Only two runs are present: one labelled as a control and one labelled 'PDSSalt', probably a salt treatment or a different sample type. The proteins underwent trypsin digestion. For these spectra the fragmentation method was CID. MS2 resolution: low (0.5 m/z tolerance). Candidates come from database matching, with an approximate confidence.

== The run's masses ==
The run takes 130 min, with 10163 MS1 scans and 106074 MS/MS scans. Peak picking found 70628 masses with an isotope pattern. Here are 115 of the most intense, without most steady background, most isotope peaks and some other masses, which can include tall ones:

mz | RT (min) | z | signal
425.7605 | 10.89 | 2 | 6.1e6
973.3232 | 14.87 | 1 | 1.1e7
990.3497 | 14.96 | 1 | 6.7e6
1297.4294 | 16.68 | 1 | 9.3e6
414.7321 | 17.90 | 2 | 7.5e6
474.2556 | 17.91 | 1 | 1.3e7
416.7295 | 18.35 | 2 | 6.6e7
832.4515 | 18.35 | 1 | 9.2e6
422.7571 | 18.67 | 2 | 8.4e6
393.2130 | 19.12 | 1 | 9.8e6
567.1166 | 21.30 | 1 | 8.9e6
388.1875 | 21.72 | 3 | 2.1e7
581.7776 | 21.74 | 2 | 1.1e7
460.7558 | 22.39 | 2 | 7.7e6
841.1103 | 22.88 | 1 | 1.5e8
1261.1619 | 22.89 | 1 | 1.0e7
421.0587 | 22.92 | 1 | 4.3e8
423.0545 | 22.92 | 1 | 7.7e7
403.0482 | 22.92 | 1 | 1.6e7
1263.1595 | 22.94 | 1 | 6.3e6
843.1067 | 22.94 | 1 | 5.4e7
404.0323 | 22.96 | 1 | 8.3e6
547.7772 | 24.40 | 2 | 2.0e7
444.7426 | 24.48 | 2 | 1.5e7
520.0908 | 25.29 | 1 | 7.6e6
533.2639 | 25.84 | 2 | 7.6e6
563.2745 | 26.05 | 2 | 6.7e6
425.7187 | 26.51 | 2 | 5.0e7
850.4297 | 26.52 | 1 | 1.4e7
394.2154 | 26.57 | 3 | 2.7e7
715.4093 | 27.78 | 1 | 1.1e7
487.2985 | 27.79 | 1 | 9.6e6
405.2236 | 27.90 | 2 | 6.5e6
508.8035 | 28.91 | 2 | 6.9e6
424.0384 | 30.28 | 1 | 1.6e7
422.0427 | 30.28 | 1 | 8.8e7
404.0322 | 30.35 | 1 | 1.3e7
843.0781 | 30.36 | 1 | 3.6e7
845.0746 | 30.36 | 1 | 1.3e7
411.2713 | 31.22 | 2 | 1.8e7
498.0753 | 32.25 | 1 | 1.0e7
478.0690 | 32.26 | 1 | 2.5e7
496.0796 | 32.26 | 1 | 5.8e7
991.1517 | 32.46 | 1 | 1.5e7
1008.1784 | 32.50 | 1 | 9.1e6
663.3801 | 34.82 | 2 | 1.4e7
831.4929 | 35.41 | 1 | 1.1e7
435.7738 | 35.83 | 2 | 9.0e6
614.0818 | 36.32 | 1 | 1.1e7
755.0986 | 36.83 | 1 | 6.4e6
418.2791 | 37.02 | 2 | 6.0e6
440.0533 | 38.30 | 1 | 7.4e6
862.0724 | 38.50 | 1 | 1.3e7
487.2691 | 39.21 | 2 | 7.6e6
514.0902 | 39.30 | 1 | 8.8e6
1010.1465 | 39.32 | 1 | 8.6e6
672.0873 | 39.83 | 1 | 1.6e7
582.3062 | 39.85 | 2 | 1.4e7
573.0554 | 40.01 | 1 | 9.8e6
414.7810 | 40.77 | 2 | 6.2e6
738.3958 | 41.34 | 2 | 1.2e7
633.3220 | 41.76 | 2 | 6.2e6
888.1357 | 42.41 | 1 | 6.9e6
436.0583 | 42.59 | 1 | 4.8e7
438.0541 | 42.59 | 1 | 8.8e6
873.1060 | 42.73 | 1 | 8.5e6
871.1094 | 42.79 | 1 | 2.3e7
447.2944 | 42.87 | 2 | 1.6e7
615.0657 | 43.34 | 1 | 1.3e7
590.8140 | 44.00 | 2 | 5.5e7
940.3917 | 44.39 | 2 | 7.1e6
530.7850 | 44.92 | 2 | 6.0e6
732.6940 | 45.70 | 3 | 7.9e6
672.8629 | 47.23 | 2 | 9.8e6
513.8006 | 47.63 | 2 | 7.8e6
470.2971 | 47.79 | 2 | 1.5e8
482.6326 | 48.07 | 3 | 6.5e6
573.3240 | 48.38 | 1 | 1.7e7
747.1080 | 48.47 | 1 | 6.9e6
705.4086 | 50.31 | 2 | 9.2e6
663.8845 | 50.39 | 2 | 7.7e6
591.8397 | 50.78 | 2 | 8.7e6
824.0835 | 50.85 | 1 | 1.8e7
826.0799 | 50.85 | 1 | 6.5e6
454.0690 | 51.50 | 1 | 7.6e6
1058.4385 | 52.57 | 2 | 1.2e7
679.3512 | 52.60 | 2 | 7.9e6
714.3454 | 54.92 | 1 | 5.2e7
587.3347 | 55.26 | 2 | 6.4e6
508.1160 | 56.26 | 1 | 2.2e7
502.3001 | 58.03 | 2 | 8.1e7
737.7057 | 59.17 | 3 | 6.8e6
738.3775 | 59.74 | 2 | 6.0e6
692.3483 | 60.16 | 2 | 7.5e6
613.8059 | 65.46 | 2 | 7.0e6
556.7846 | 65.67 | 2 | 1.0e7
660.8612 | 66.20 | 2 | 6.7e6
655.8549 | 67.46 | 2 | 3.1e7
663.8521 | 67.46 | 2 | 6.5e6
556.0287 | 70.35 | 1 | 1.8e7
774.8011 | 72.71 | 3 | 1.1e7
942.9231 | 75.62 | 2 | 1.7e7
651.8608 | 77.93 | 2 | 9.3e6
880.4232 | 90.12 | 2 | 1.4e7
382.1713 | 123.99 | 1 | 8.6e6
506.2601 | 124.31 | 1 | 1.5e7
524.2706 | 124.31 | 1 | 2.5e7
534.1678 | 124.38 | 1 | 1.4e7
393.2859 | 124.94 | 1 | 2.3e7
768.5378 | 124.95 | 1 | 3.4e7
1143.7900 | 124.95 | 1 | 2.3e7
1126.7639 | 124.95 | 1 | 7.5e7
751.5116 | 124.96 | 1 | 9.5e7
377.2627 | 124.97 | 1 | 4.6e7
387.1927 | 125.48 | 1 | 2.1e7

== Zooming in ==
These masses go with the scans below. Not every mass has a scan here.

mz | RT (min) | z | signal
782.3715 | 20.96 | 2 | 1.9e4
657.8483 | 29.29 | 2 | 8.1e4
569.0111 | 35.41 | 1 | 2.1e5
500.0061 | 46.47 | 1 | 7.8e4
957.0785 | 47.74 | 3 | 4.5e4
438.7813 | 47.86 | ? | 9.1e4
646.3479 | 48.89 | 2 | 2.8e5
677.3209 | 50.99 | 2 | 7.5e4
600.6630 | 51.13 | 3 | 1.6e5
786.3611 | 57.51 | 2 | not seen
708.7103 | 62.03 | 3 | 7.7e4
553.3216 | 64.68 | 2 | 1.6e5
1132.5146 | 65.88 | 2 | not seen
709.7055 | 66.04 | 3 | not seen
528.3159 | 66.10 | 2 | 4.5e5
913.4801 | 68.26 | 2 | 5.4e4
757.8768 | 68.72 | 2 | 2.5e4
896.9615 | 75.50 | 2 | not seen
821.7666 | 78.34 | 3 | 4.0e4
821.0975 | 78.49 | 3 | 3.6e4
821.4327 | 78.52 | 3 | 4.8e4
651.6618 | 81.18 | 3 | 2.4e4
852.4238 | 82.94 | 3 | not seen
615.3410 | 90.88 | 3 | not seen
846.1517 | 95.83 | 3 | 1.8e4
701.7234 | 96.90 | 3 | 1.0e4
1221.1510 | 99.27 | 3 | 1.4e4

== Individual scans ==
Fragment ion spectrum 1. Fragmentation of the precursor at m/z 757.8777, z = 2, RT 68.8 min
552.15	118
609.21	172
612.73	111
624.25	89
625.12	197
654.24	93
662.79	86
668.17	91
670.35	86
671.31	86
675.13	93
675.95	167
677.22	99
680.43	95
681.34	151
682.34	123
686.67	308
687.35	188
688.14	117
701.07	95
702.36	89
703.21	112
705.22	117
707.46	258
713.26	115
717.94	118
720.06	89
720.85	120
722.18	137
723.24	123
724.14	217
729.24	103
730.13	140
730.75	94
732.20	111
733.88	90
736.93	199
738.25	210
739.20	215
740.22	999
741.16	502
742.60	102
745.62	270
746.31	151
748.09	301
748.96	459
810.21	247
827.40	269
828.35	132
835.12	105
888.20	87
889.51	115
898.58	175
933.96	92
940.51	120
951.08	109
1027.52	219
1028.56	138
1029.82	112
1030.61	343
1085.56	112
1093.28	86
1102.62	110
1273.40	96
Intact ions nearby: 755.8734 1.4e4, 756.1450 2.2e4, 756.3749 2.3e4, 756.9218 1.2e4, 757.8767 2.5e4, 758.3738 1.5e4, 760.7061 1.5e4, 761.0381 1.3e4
Best candidate: TSDAISLAFGDVYR
Probability: 90%
Fragment matches: {"y4": 552.15, "y5 +G": 609.21, "y7 +AF": 827.40, "y8 +L": 940.51, "y9 +S": 1027.52, "y13^2": 707.46, "b7-H2O": 670.35, "p-H2O^2": 748.96, "y7 iso1": 828.35, "y9 iso1": 1028.56}

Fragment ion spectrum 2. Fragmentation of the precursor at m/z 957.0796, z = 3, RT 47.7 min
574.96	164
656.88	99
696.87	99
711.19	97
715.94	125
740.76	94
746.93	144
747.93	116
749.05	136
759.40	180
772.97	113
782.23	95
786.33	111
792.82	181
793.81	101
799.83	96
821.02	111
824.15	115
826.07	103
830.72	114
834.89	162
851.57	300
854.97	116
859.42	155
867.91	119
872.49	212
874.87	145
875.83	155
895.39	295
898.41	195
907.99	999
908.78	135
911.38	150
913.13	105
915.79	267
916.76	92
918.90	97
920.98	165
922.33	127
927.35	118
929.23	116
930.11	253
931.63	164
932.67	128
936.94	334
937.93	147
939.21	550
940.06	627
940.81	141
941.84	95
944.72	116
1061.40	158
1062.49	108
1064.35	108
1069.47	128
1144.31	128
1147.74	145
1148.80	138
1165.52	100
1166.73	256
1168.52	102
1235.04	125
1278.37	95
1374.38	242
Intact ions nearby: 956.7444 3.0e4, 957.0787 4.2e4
Best candidate: AAVASYSDDTSGPESGPQSPSQSGEDWR via the M+1 peak
Probability: 80%
Fragment matches: {"y9": 1061.40, "y14^2": 759.40, "y15^2 +E": 824.15, "y16^2 +P": 872.49, "y18^2 +SG": 944.72, "y23^2": 1235.04, "y9 iso1": 1062.49}

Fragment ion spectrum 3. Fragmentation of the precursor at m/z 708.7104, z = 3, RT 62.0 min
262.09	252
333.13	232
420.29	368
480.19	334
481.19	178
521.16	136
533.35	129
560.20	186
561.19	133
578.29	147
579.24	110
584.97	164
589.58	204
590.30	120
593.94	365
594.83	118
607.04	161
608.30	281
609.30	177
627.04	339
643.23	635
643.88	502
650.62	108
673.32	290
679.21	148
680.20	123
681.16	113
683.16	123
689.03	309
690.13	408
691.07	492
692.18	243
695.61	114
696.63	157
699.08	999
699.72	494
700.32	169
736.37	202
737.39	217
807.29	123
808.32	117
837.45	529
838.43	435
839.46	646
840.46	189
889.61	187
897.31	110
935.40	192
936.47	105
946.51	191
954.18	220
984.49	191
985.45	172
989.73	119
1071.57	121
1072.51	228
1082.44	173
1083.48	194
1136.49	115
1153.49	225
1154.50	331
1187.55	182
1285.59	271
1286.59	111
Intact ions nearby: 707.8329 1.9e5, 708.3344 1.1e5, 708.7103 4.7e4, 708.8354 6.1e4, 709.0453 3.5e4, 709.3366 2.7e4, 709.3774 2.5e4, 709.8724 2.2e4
Best candidate: SSVRPALQPEIDLEELEAK
Probability: 90%
Fragment matches: {"y8": 946.51, "y11 +PEI": 1285.59, "y11^2": 643.23, "b8": 839.46, "b8^2": 420.29, "b10^2 +PE": 533.35, "b11^2 +I": 590.30, "b16^2": 889.61, "b17^2 +E": 954.18, "b18^2 +A": 989.73, "b8 iso1": 840.46, "y11 iso1": 1286.59}

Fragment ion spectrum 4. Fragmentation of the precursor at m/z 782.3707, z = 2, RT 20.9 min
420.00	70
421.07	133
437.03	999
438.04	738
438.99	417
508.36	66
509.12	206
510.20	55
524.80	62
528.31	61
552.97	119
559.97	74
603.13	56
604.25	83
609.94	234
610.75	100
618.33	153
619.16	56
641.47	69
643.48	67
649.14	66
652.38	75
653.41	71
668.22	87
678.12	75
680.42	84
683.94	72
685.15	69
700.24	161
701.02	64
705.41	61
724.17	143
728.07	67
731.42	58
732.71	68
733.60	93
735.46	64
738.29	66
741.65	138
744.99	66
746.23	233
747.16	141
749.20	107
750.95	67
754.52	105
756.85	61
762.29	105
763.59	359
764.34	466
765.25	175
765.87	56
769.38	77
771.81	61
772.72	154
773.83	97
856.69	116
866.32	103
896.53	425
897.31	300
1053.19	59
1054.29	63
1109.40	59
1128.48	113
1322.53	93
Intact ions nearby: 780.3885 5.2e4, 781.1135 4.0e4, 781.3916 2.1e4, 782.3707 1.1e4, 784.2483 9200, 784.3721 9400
Best candidate: LQAAAQDAANSSSSSR
Probability: 90%
Fragment matches: {"y6": 609.94, "y7 +N": 724.17, "y9 +AA": 866.32, "y11 +QD": 1109.40, "y14 +AAA": 1322.53, "b8": 769.38, "b12": 1128.48, "b5-H2O": 437.03, "b7-H2O": 680.42, "y6 iso1": 610.75}

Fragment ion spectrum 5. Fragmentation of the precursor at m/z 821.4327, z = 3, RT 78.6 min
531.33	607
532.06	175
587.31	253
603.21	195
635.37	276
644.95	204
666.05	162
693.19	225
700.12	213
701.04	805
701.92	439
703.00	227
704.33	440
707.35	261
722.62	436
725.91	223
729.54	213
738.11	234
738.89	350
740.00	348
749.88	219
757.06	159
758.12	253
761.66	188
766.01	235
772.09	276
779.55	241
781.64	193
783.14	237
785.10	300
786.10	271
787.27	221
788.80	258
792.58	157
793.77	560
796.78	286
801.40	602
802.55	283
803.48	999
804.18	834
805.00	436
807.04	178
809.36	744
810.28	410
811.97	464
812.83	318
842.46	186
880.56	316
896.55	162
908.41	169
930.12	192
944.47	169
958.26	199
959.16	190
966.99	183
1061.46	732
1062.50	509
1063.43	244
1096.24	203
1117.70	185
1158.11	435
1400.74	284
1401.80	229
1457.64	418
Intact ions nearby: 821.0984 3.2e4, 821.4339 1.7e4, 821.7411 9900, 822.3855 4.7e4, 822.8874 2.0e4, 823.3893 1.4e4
Best candidate: IELSSTAQTEINLPFITADAAGAK via the M+1 peak
Probability: 90%
Fragment matches: {"y6": 532.06, "y7 +A": 603.21, "y8 +T": 704.33, "y11 +PFI": 1061.46, "y13^2 +NL": 644.95, "y15^2 +EI": 766.01, "y17^2 +QT": 880.56, "y19^2 +TA": 966.99, "b13": 1400.74, "b13^2": 701.04, "b14^2 +P": 749.88, "b17^2 +FIT": 930.12, "b23^2": 1158.11, "b12-H2O^2": 635.37, "y11 iso1": 1062.50}

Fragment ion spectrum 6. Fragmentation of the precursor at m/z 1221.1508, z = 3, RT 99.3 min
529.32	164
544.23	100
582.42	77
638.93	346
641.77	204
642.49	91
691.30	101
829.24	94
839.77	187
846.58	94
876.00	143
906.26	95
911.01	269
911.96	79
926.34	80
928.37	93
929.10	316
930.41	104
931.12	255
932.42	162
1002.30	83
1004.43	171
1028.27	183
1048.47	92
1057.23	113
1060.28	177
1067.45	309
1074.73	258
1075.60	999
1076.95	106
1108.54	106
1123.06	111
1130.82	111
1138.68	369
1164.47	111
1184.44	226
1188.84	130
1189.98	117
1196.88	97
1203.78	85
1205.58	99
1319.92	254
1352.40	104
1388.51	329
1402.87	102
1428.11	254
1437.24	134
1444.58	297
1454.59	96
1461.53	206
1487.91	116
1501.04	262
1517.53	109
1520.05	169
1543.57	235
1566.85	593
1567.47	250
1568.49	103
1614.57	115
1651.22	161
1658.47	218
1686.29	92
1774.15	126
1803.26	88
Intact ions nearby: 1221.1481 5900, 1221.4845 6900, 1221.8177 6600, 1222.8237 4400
Best candidate: unknown

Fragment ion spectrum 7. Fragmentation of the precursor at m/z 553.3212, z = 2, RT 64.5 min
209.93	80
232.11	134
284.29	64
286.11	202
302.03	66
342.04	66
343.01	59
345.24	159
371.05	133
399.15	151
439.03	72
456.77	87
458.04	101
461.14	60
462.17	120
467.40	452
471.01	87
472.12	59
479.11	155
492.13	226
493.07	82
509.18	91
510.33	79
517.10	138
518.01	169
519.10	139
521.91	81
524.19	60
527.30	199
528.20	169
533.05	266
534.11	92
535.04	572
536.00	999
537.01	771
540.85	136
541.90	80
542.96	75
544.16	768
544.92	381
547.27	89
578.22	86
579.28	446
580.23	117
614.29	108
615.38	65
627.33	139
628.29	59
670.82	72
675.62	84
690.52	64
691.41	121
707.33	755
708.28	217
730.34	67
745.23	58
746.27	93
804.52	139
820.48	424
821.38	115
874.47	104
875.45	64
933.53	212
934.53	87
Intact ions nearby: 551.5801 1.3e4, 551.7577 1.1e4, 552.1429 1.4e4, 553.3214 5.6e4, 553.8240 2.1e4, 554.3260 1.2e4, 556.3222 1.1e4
Best candidate: TALLQSFLGR
Probability: 99%
Fragment matches: {"y2 +GR": 232.11, "y3 +L": 345.24, "y4 +F": 492.13, "y5 +S": 579.28, "y6 +Q": 707.33, "y7 +L": 820.48, "y8 +L": 933.53, "y8^2": 467.40, "b3 +TAL": 286.11, "b4 +L": 399.15, "b5 +Q": 527.30, "b6 +S": 614.29, "b8 +FL": 874.47, "b5-H2O": 509.18, "p-H2O^2": 544.16, "y4 iso1": 493.07, "y5 iso1": 580.23, "y6 iso1": 708.28, "y7 iso1": 821.38, "b8 iso1": 875.45, "y8 iso1": 934.53}

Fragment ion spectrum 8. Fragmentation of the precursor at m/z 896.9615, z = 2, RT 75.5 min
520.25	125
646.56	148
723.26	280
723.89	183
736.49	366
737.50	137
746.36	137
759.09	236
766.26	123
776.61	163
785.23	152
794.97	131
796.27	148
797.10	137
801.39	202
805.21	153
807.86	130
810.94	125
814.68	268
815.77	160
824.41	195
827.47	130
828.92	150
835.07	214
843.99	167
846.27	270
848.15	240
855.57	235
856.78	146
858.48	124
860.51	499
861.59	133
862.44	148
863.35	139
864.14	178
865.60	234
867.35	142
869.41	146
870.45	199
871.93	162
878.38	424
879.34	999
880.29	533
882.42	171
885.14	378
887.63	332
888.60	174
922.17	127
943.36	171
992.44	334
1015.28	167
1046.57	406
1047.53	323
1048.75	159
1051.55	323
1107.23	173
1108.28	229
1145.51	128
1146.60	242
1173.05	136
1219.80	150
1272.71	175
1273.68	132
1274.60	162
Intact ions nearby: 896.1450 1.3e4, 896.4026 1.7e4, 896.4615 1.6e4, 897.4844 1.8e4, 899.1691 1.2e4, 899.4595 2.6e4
Best candidate: GFSINGAVGEDVVAELSK via the M+1 peak
Probability: 55%
Fragment matches: {"y6": 646.56, "y8 +DV": 860.51, "y10 +GE": 1046.57, "y11 +V": 1145.51, "b8": 746.36, "b12": 1146.60, "p-H2O^2": 887.63, "y8 iso1": 861.59}

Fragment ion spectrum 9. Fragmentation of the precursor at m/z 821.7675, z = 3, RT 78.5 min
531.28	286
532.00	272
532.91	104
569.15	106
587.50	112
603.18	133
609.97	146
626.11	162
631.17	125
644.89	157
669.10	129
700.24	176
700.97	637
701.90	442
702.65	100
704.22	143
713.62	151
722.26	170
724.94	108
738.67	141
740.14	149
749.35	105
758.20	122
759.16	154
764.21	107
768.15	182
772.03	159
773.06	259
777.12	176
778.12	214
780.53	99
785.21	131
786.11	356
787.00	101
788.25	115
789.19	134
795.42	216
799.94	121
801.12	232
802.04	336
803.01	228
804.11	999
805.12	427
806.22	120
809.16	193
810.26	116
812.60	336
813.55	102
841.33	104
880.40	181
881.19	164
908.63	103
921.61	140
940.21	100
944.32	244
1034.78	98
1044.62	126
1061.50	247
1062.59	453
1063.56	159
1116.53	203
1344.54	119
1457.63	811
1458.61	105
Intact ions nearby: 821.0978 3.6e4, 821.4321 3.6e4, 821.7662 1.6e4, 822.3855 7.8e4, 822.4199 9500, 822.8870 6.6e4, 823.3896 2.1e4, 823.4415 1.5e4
Best candidate: IELSSTAQTEINLPFITADAAGAK via the M+2 peak
Probability: 85%
Fragment matches: {"y6": 532.00, "y7 +A": 603.18, "y8 +T": 704.22, "y11 +PFI": 1061.50, "y13^2 +NL": 644.89, "y17^2": 880.40, "b6": 631.17, "b14^2": 749.35, "b13^2 or y14^2": 700.97, "y6 iso1": 532.91}

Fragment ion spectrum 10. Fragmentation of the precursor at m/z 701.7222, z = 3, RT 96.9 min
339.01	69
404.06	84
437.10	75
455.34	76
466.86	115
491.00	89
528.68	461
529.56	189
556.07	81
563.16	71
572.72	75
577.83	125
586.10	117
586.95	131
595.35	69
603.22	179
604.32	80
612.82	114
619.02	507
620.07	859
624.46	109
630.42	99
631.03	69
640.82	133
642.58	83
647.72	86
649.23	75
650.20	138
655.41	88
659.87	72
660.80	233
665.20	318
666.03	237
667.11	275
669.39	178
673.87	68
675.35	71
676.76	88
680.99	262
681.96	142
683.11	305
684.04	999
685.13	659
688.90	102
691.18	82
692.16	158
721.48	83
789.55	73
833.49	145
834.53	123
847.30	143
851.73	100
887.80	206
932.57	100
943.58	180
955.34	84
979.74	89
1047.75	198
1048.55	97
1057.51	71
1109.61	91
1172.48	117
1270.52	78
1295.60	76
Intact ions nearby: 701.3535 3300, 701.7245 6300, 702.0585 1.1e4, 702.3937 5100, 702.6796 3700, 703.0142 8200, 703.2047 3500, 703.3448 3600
Best candidate: IPPVLAELVDPLEDAEAIAK
Probability: 60%
Fragment matches: {"y10^2": 528.68, "y12 +VD": 1270.52, "b8": 833.49, "b9 +V": 932.57, "b10 +D": 1047.75, "b11^2 +P": 572.72, "b16^2": 851.73, "b18^2 +AI": 943.58}

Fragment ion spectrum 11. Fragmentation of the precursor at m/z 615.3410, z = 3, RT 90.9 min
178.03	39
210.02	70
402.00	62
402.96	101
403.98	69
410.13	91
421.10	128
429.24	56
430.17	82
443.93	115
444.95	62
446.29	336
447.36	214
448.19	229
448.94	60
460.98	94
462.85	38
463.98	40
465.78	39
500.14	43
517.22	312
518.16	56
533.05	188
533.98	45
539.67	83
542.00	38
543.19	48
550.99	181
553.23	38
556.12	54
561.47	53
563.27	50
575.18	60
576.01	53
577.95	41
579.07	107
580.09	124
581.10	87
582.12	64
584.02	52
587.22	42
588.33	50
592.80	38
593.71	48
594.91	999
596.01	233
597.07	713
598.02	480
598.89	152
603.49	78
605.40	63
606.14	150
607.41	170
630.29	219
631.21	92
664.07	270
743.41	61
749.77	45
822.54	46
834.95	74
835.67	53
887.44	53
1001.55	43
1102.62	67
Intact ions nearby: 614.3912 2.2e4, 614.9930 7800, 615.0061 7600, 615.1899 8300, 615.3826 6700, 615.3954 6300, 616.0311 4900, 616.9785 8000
Best candidate: FNLNVQAVDVLLDNIR via the M+1 peak
Probability: 90%
Fragment matches: {"y4": 517.22, "y5 +L": 630.29, "y6 +L": 743.41, "b5": 588.33, "b8^2 +QAV": 443.93, "b9 +D": 1001.55, "b10^2 +V": 550.99, "b11^2 +L": 607.41, "b12^2 +L": 664.07, "b15^2 +DNI": 834.95, "y4 iso1": 518.16, "y5 iso1": 631.21}

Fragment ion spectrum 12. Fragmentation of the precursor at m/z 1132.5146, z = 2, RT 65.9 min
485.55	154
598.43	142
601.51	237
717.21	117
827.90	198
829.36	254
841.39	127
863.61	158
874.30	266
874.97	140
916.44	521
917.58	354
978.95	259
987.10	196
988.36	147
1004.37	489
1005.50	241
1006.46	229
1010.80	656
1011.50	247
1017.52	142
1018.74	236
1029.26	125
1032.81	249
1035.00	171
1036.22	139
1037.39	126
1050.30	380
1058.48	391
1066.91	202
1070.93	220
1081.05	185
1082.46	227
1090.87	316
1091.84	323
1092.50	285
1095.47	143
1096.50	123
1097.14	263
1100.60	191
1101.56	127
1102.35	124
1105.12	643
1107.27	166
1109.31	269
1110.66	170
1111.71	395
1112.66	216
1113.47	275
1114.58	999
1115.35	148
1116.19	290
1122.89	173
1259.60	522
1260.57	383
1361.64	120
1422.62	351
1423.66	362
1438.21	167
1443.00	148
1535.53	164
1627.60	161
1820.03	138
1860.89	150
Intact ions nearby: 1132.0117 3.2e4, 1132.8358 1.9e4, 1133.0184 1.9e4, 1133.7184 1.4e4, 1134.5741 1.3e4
Best candidate: NEPEEELYMPDTVDVVGGNR via the M+1 peak
Probability: 85%
Fragment matches: {"y6": 601.51, "y9 +TVD": 916.44, "y12 +MPD": 1259.60, "y13 +Y": 1422.62, "y14 +L": 1535.53, "y18^2": 1010.80, "b7": 841.39, "b8 +Y": 1004.37, "b16": 1860.89, "p-H2O^2": 1122.89, "y9 iso1": 917.58, "b8 iso1": 1005.50, "y12 iso1": 1260.57, "y13 iso1": 1423.66}

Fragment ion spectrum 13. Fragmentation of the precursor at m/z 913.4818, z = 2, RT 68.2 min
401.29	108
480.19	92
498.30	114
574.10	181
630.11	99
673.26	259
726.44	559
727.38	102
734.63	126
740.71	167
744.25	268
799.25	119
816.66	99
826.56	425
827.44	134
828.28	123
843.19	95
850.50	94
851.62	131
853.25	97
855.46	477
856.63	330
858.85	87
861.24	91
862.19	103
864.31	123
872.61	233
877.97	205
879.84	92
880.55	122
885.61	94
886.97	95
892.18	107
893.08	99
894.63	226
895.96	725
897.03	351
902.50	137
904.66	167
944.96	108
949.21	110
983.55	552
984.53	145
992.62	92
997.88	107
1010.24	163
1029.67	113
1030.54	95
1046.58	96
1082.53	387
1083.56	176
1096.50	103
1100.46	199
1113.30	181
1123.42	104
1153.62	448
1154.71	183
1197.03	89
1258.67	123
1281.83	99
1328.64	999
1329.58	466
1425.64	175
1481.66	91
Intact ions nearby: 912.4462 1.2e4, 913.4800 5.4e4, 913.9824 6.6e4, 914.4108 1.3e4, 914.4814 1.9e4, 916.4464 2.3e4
Best candidate: [Acetyl]-ASEEDVAVKEPLDLIR
Probability: 99%
Fragment matches: {"y3 +LIR": 401.29, "y6 +PLD": 726.44, "y7 +E": 855.46, "y8 +K": 983.55, "y9 +V": 1082.53, "y10 +A": 1153.62, "b5": 574.10, "b6 +V": 673.26, "b7 +A": 744.25, "b8 +V": 843.19, "b10 +KE": 1100.46, "b13 +PLD": 1425.64, "b15^2 +LI": 826.56, "y4-H2O": 498.30, "p-H2O^2": 904.66, "y6 iso1": 727.38, "y7 iso1": 856.63, "y8 iso1": 984.53, "y9 iso1": 1083.56, "y10 iso1": 1154.71}

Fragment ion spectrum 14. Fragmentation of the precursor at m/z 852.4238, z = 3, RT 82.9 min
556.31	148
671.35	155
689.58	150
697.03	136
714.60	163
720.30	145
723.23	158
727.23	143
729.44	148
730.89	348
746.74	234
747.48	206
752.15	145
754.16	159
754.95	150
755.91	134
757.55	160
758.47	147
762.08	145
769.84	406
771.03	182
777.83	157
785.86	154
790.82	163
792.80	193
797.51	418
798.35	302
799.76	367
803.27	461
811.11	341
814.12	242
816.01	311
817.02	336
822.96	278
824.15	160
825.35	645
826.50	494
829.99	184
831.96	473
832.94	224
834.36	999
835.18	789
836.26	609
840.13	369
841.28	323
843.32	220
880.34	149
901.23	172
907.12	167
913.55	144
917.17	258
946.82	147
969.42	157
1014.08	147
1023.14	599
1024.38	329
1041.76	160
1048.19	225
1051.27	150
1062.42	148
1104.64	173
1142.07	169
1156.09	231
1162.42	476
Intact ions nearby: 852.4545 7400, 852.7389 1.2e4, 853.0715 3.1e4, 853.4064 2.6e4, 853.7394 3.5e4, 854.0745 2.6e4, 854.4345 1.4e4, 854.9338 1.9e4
Best candidate: unknown

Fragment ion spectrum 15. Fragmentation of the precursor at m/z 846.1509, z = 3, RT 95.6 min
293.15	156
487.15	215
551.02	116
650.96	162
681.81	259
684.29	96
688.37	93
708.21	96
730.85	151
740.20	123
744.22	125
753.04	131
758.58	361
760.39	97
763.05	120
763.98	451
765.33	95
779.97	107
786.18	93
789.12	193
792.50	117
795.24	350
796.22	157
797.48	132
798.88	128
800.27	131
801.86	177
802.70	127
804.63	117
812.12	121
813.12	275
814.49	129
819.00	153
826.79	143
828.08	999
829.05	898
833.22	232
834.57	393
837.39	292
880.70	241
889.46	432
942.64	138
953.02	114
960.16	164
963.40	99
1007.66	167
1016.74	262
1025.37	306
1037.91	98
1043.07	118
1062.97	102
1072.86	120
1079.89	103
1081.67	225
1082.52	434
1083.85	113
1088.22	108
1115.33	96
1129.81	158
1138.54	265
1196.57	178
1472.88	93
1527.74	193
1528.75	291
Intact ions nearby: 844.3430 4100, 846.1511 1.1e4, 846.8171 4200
Best candidate: QRPLLIVAEDLESEALGTLILNK via the M+1 peak
Probability: 70%
Fragment matches: {"y4": 487.15, "y9": 942.64, "b14^2": 797.48, "b15^2 +A": 833.22, "b16^2 +L": 889.46, "b19^2 +GTL": 1025.37, "b20^2 +I": 1081.67, "b21^2 +L": 1138.54, "b16-H2O^2": 880.70, "a7": 792.50, "y7 or y14^2": 758.58}

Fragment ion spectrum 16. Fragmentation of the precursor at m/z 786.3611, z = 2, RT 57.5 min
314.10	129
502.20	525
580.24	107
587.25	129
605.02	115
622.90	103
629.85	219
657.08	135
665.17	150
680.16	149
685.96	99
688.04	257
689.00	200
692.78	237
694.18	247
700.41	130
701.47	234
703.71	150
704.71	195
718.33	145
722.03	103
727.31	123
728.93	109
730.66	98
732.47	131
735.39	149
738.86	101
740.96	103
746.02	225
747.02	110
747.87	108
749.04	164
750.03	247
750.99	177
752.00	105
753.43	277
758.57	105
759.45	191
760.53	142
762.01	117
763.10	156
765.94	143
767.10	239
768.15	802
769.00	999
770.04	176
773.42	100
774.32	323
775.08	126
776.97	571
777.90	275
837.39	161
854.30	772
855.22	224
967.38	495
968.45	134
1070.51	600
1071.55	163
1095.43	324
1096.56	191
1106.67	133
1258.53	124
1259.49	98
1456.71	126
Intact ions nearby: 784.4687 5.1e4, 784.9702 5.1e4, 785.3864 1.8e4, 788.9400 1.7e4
Best candidate: ELAYQIC[Carbamidomethyl]NEFER
Probability: 99%
Fragment matches: {"y4": 580.24, "y5 +N": 694.18, "y6 +C[Carbamidomethyl]": 854.30, "y7 +I": 967.38, "y8 +Q": 1095.43, "y9 +Y": 1258.53, "y9^2": 629.85, "y11^2 +LA": 722.03, "b3 +ELA": 314.10, "b5 +YQ": 605.02, "b6 +I": 718.33, "b5-H2O": 587.25, "b6-H2O": 700.41, "p-H2O^2": 776.97, "y6 iso1": 855.22, "y7 iso1": 968.45, "y8 iso1": 1096.56, "y9 iso1": 1259.49}

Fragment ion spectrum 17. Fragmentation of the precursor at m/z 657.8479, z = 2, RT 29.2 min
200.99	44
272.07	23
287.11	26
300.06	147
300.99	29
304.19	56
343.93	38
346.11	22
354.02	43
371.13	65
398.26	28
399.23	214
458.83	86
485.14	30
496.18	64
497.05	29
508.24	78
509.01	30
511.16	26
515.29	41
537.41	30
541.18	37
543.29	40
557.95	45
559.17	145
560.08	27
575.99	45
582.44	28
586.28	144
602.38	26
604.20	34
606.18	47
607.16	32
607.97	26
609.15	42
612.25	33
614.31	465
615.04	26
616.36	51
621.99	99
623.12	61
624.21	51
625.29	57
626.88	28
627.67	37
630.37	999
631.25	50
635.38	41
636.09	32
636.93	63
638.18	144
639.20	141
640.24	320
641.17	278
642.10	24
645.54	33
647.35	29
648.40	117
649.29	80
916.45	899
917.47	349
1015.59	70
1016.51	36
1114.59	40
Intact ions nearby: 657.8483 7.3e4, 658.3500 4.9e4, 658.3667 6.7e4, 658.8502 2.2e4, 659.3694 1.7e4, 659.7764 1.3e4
Best candidate: AEVVPASSEVAQK
Probability: 99%
Fragment matches: {"y3 +AQK": 346.11, "y9": 916.45, "y9^2": 458.83, "y10 +V": 1015.59, "y11 +V": 1114.59, "b2 +AE": 200.99, "b3 +V": 300.06, "b4 +V": 399.23, "b5 +P": 496.18, "a3": 272.07, "a4": 371.13, "y9 iso1": 917.47, "y10 iso1": 1016.51}

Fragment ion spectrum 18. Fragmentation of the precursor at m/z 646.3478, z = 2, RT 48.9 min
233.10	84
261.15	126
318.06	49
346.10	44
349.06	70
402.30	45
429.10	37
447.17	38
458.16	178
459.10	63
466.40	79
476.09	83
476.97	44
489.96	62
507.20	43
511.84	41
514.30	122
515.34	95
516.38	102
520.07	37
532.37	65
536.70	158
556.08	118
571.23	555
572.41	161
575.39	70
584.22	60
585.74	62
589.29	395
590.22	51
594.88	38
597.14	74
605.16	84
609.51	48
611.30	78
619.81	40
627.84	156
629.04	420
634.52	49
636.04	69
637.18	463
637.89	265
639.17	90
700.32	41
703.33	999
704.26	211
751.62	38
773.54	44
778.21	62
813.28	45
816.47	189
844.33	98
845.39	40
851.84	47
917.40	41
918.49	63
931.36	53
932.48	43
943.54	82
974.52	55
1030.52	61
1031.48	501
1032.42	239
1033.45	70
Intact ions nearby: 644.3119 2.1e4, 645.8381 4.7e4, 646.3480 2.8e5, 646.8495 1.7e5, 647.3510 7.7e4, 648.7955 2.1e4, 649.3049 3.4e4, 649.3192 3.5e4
Best candidate: IFGGTIPGTVSDK
Probability: 99%
Fragment matches: {"y3 +SDK": 349.06, "y7": 703.33, "y8 +I": 816.47, "y9 +T": 917.40, "y10 +G": 974.52, "y11 +G": 1031.48, "y11^2": 516.38, "b2 +IF": 261.15, "b3 +G": 318.06, "b5 +GT": 476.09, "b6 +I": 589.29, "b9 +PGT": 844.33, "b10 +V": 943.54, "b11 +S": 1030.52, "b5-H2O": 458.16, "b6-H2O": 571.23, "a2": 233.10, "p-H2O^2": 637.18, "b5-H2O iso1": 459.10, "b6-H2O iso1": 572.41, "b6 iso1": 590.22, "y7 iso1": 704.26, "b9 iso1": 845.39, "y11 iso1": 1032.42}

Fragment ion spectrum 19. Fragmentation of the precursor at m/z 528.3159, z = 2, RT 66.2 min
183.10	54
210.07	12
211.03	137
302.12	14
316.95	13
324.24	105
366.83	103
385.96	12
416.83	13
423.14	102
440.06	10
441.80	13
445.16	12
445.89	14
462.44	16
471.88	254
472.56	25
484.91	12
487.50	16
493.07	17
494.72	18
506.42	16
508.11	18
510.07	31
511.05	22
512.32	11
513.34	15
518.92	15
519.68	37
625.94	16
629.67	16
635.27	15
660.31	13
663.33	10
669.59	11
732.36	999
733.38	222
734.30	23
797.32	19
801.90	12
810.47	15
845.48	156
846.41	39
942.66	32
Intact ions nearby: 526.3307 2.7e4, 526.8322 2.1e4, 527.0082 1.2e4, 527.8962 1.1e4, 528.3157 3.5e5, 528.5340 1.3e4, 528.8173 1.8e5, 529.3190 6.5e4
Best candidate: IPIPELFAR
Probability: 99%
Fragment matches: {"y6": 732.36, "y6^2": 366.83, "y7 +I": 845.48, "y7^2": 423.14, "y8 +P": 942.66, "y8^2": 471.88, "b2 +IP": 211.03, "b3 +I": 324.24, "a2": 183.10, "y6 iso1": 733.38, "y7 iso1": 846.41}

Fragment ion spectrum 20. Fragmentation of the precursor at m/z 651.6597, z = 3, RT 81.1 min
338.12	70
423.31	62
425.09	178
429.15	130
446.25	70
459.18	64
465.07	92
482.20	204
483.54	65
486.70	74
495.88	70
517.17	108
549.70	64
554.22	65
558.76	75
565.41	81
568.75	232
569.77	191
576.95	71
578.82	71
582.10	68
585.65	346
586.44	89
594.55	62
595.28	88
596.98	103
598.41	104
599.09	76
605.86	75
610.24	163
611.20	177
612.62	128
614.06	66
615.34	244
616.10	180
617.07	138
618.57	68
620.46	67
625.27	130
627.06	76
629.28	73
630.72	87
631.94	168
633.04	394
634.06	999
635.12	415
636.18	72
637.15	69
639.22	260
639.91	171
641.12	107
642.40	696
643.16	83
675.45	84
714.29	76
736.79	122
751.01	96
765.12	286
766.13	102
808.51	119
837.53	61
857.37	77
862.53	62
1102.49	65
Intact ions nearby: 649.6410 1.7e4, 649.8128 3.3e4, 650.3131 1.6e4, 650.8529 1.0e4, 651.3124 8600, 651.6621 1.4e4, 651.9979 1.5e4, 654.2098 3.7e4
Best candidate: HTDALDAITSYLGIGSYR
Probability: 90%
Fragment matches: {"y2 +YR": 338.12, "y4 +GS": 482.20, "y5 +I": 595.28, "y10^2": 558.76, "y11^2 +I": 615.34, "b8": 837.53, "b14^2": 736.79, "b16^2 +GS": 808.51, "b11-H2O^2": 585.65, "y3 or b4": 425.09, "y4-NH3 or y8^2": 465.07}

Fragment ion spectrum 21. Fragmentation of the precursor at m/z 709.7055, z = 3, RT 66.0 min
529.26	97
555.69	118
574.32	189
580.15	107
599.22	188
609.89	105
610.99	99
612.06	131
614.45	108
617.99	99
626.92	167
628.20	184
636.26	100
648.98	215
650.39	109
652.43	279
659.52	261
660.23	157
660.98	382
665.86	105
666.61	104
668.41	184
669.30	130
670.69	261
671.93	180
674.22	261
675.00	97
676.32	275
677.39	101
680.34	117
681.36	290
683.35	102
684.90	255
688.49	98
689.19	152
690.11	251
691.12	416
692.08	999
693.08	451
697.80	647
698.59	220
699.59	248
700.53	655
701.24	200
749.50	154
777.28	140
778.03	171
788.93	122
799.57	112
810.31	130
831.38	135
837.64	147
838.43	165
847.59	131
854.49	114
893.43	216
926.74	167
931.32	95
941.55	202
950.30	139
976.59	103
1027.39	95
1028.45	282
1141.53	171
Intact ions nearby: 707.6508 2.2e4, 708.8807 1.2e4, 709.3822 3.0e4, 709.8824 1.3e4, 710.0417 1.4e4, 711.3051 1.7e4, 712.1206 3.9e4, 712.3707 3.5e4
Best candidate: VLTGDLVGDAQQVQELNATR
Probability: 90%
Fragment matches: {"y5": 574.32, "y7 +QE": 831.38, "b10": 941.55, "b13^2 +QQV": 648.98, "b18^2": 926.74, "b6 or b12^2": 599.22}

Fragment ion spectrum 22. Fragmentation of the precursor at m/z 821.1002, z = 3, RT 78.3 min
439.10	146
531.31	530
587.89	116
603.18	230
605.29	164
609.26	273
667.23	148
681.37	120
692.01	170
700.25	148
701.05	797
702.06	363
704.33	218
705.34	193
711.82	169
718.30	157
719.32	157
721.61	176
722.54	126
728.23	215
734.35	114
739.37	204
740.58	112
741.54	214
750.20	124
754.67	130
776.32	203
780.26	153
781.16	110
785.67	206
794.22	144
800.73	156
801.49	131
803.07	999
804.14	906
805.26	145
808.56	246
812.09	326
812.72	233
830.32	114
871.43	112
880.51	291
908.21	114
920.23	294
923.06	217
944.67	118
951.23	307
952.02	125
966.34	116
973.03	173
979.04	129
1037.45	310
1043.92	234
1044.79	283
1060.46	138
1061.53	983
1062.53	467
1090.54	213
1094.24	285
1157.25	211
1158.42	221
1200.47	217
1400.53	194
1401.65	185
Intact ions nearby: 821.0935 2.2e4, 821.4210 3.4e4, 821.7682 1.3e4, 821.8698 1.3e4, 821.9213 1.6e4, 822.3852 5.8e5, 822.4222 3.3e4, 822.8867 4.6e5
Best candidate: IELSSTAQTEINLPFITADAAGAK
Probability: 90%
Fragment matches: {"y7": 603.18, "y8 +T": 704.33, "y11 +PFI": 1061.53, "y11^2": 531.31, "y12^2 +L": 587.89, "y17^2": 880.51, "y19^2 +TA": 966.34, "b8": 830.32, "b10 +TE": 1060.46, "b13 +INL": 1400.53, "b13^2": 701.05, "b21^2": 1094.24, "b23^2 +GA": 1158.42, "y11 iso1": 1062.53}

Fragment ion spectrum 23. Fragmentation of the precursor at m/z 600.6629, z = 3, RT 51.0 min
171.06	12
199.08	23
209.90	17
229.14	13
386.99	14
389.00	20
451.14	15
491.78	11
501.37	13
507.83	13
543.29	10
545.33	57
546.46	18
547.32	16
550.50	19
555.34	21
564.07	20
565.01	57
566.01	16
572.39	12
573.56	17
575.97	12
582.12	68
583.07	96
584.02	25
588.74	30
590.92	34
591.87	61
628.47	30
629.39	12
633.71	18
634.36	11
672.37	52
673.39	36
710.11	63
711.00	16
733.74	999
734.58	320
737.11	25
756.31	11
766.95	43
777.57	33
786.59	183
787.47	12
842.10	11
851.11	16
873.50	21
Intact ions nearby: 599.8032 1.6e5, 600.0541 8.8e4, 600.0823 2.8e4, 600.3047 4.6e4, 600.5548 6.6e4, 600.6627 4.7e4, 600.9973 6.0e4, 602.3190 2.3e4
Best candidate: VEVDKDLQSLQPLSTK
Probability: 99%
Fragment matches: {"y5": 545.33, "y8 +SLQ": 873.50, "y13^2": 737.11, "b11^2": 628.47, "b13^2 +PL": 733.74, "b10-H2O^2": 555.34, "y7 or y14^2": 786.59, "y5 iso1": 546.46}

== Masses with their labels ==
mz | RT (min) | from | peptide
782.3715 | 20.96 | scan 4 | LQAAAQDAANSSSSSR
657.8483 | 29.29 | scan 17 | AEVVPASSEVAQK
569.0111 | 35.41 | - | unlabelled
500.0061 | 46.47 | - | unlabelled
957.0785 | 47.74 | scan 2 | AAVASYSDDTSGPESGPQSPSQSGEDWR via the M+1 peak (uncertain)
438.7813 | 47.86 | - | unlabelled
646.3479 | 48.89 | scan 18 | IFGGTIPGTVSDK
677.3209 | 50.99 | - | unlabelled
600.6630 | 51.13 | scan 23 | VEVDKDLQSLQPLSTK
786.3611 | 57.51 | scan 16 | ELAYQIC[Carbamidomethyl]NEFER
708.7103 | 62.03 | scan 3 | SSVRPALQPEIDLEELEAK
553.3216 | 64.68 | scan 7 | TALLQSFLGR
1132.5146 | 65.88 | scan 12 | NEPEEELYMPDTVDVVGGNR via the M+1 peak
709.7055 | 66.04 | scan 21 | VLTGDLVGDAQQVQELNATR
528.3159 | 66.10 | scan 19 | IPIPELFAR
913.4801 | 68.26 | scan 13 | [Acetyl]-ASEEDVAVKEPLDLIR
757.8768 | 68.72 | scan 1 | TSDAISLAFGDVYR
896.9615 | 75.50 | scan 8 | GFSINGAVGEDVVAELSK via the M+1 peak (uncertain)
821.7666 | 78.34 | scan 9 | IELSSTAQTEINLPFITADAAGAK via the M+2 peak
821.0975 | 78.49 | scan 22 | IELSSTAQTEINLPFITADAAGAK
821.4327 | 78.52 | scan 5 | IELSSTAQTEINLPFITADAAGAK via the M+1 peak
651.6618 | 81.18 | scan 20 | HTDALDAITSYLGIGSYR
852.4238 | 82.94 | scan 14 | unlabelled
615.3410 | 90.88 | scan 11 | FNLNVQAVDVLLDNIR via the M+1 peak
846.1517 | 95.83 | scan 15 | QRPLLIVAEDLESEALGTLILNK via the M+1 peak (uncertain)
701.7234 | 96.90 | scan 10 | IPPVLAELVDPLEDAEAIAK (uncertain)
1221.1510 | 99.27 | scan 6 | unlabelled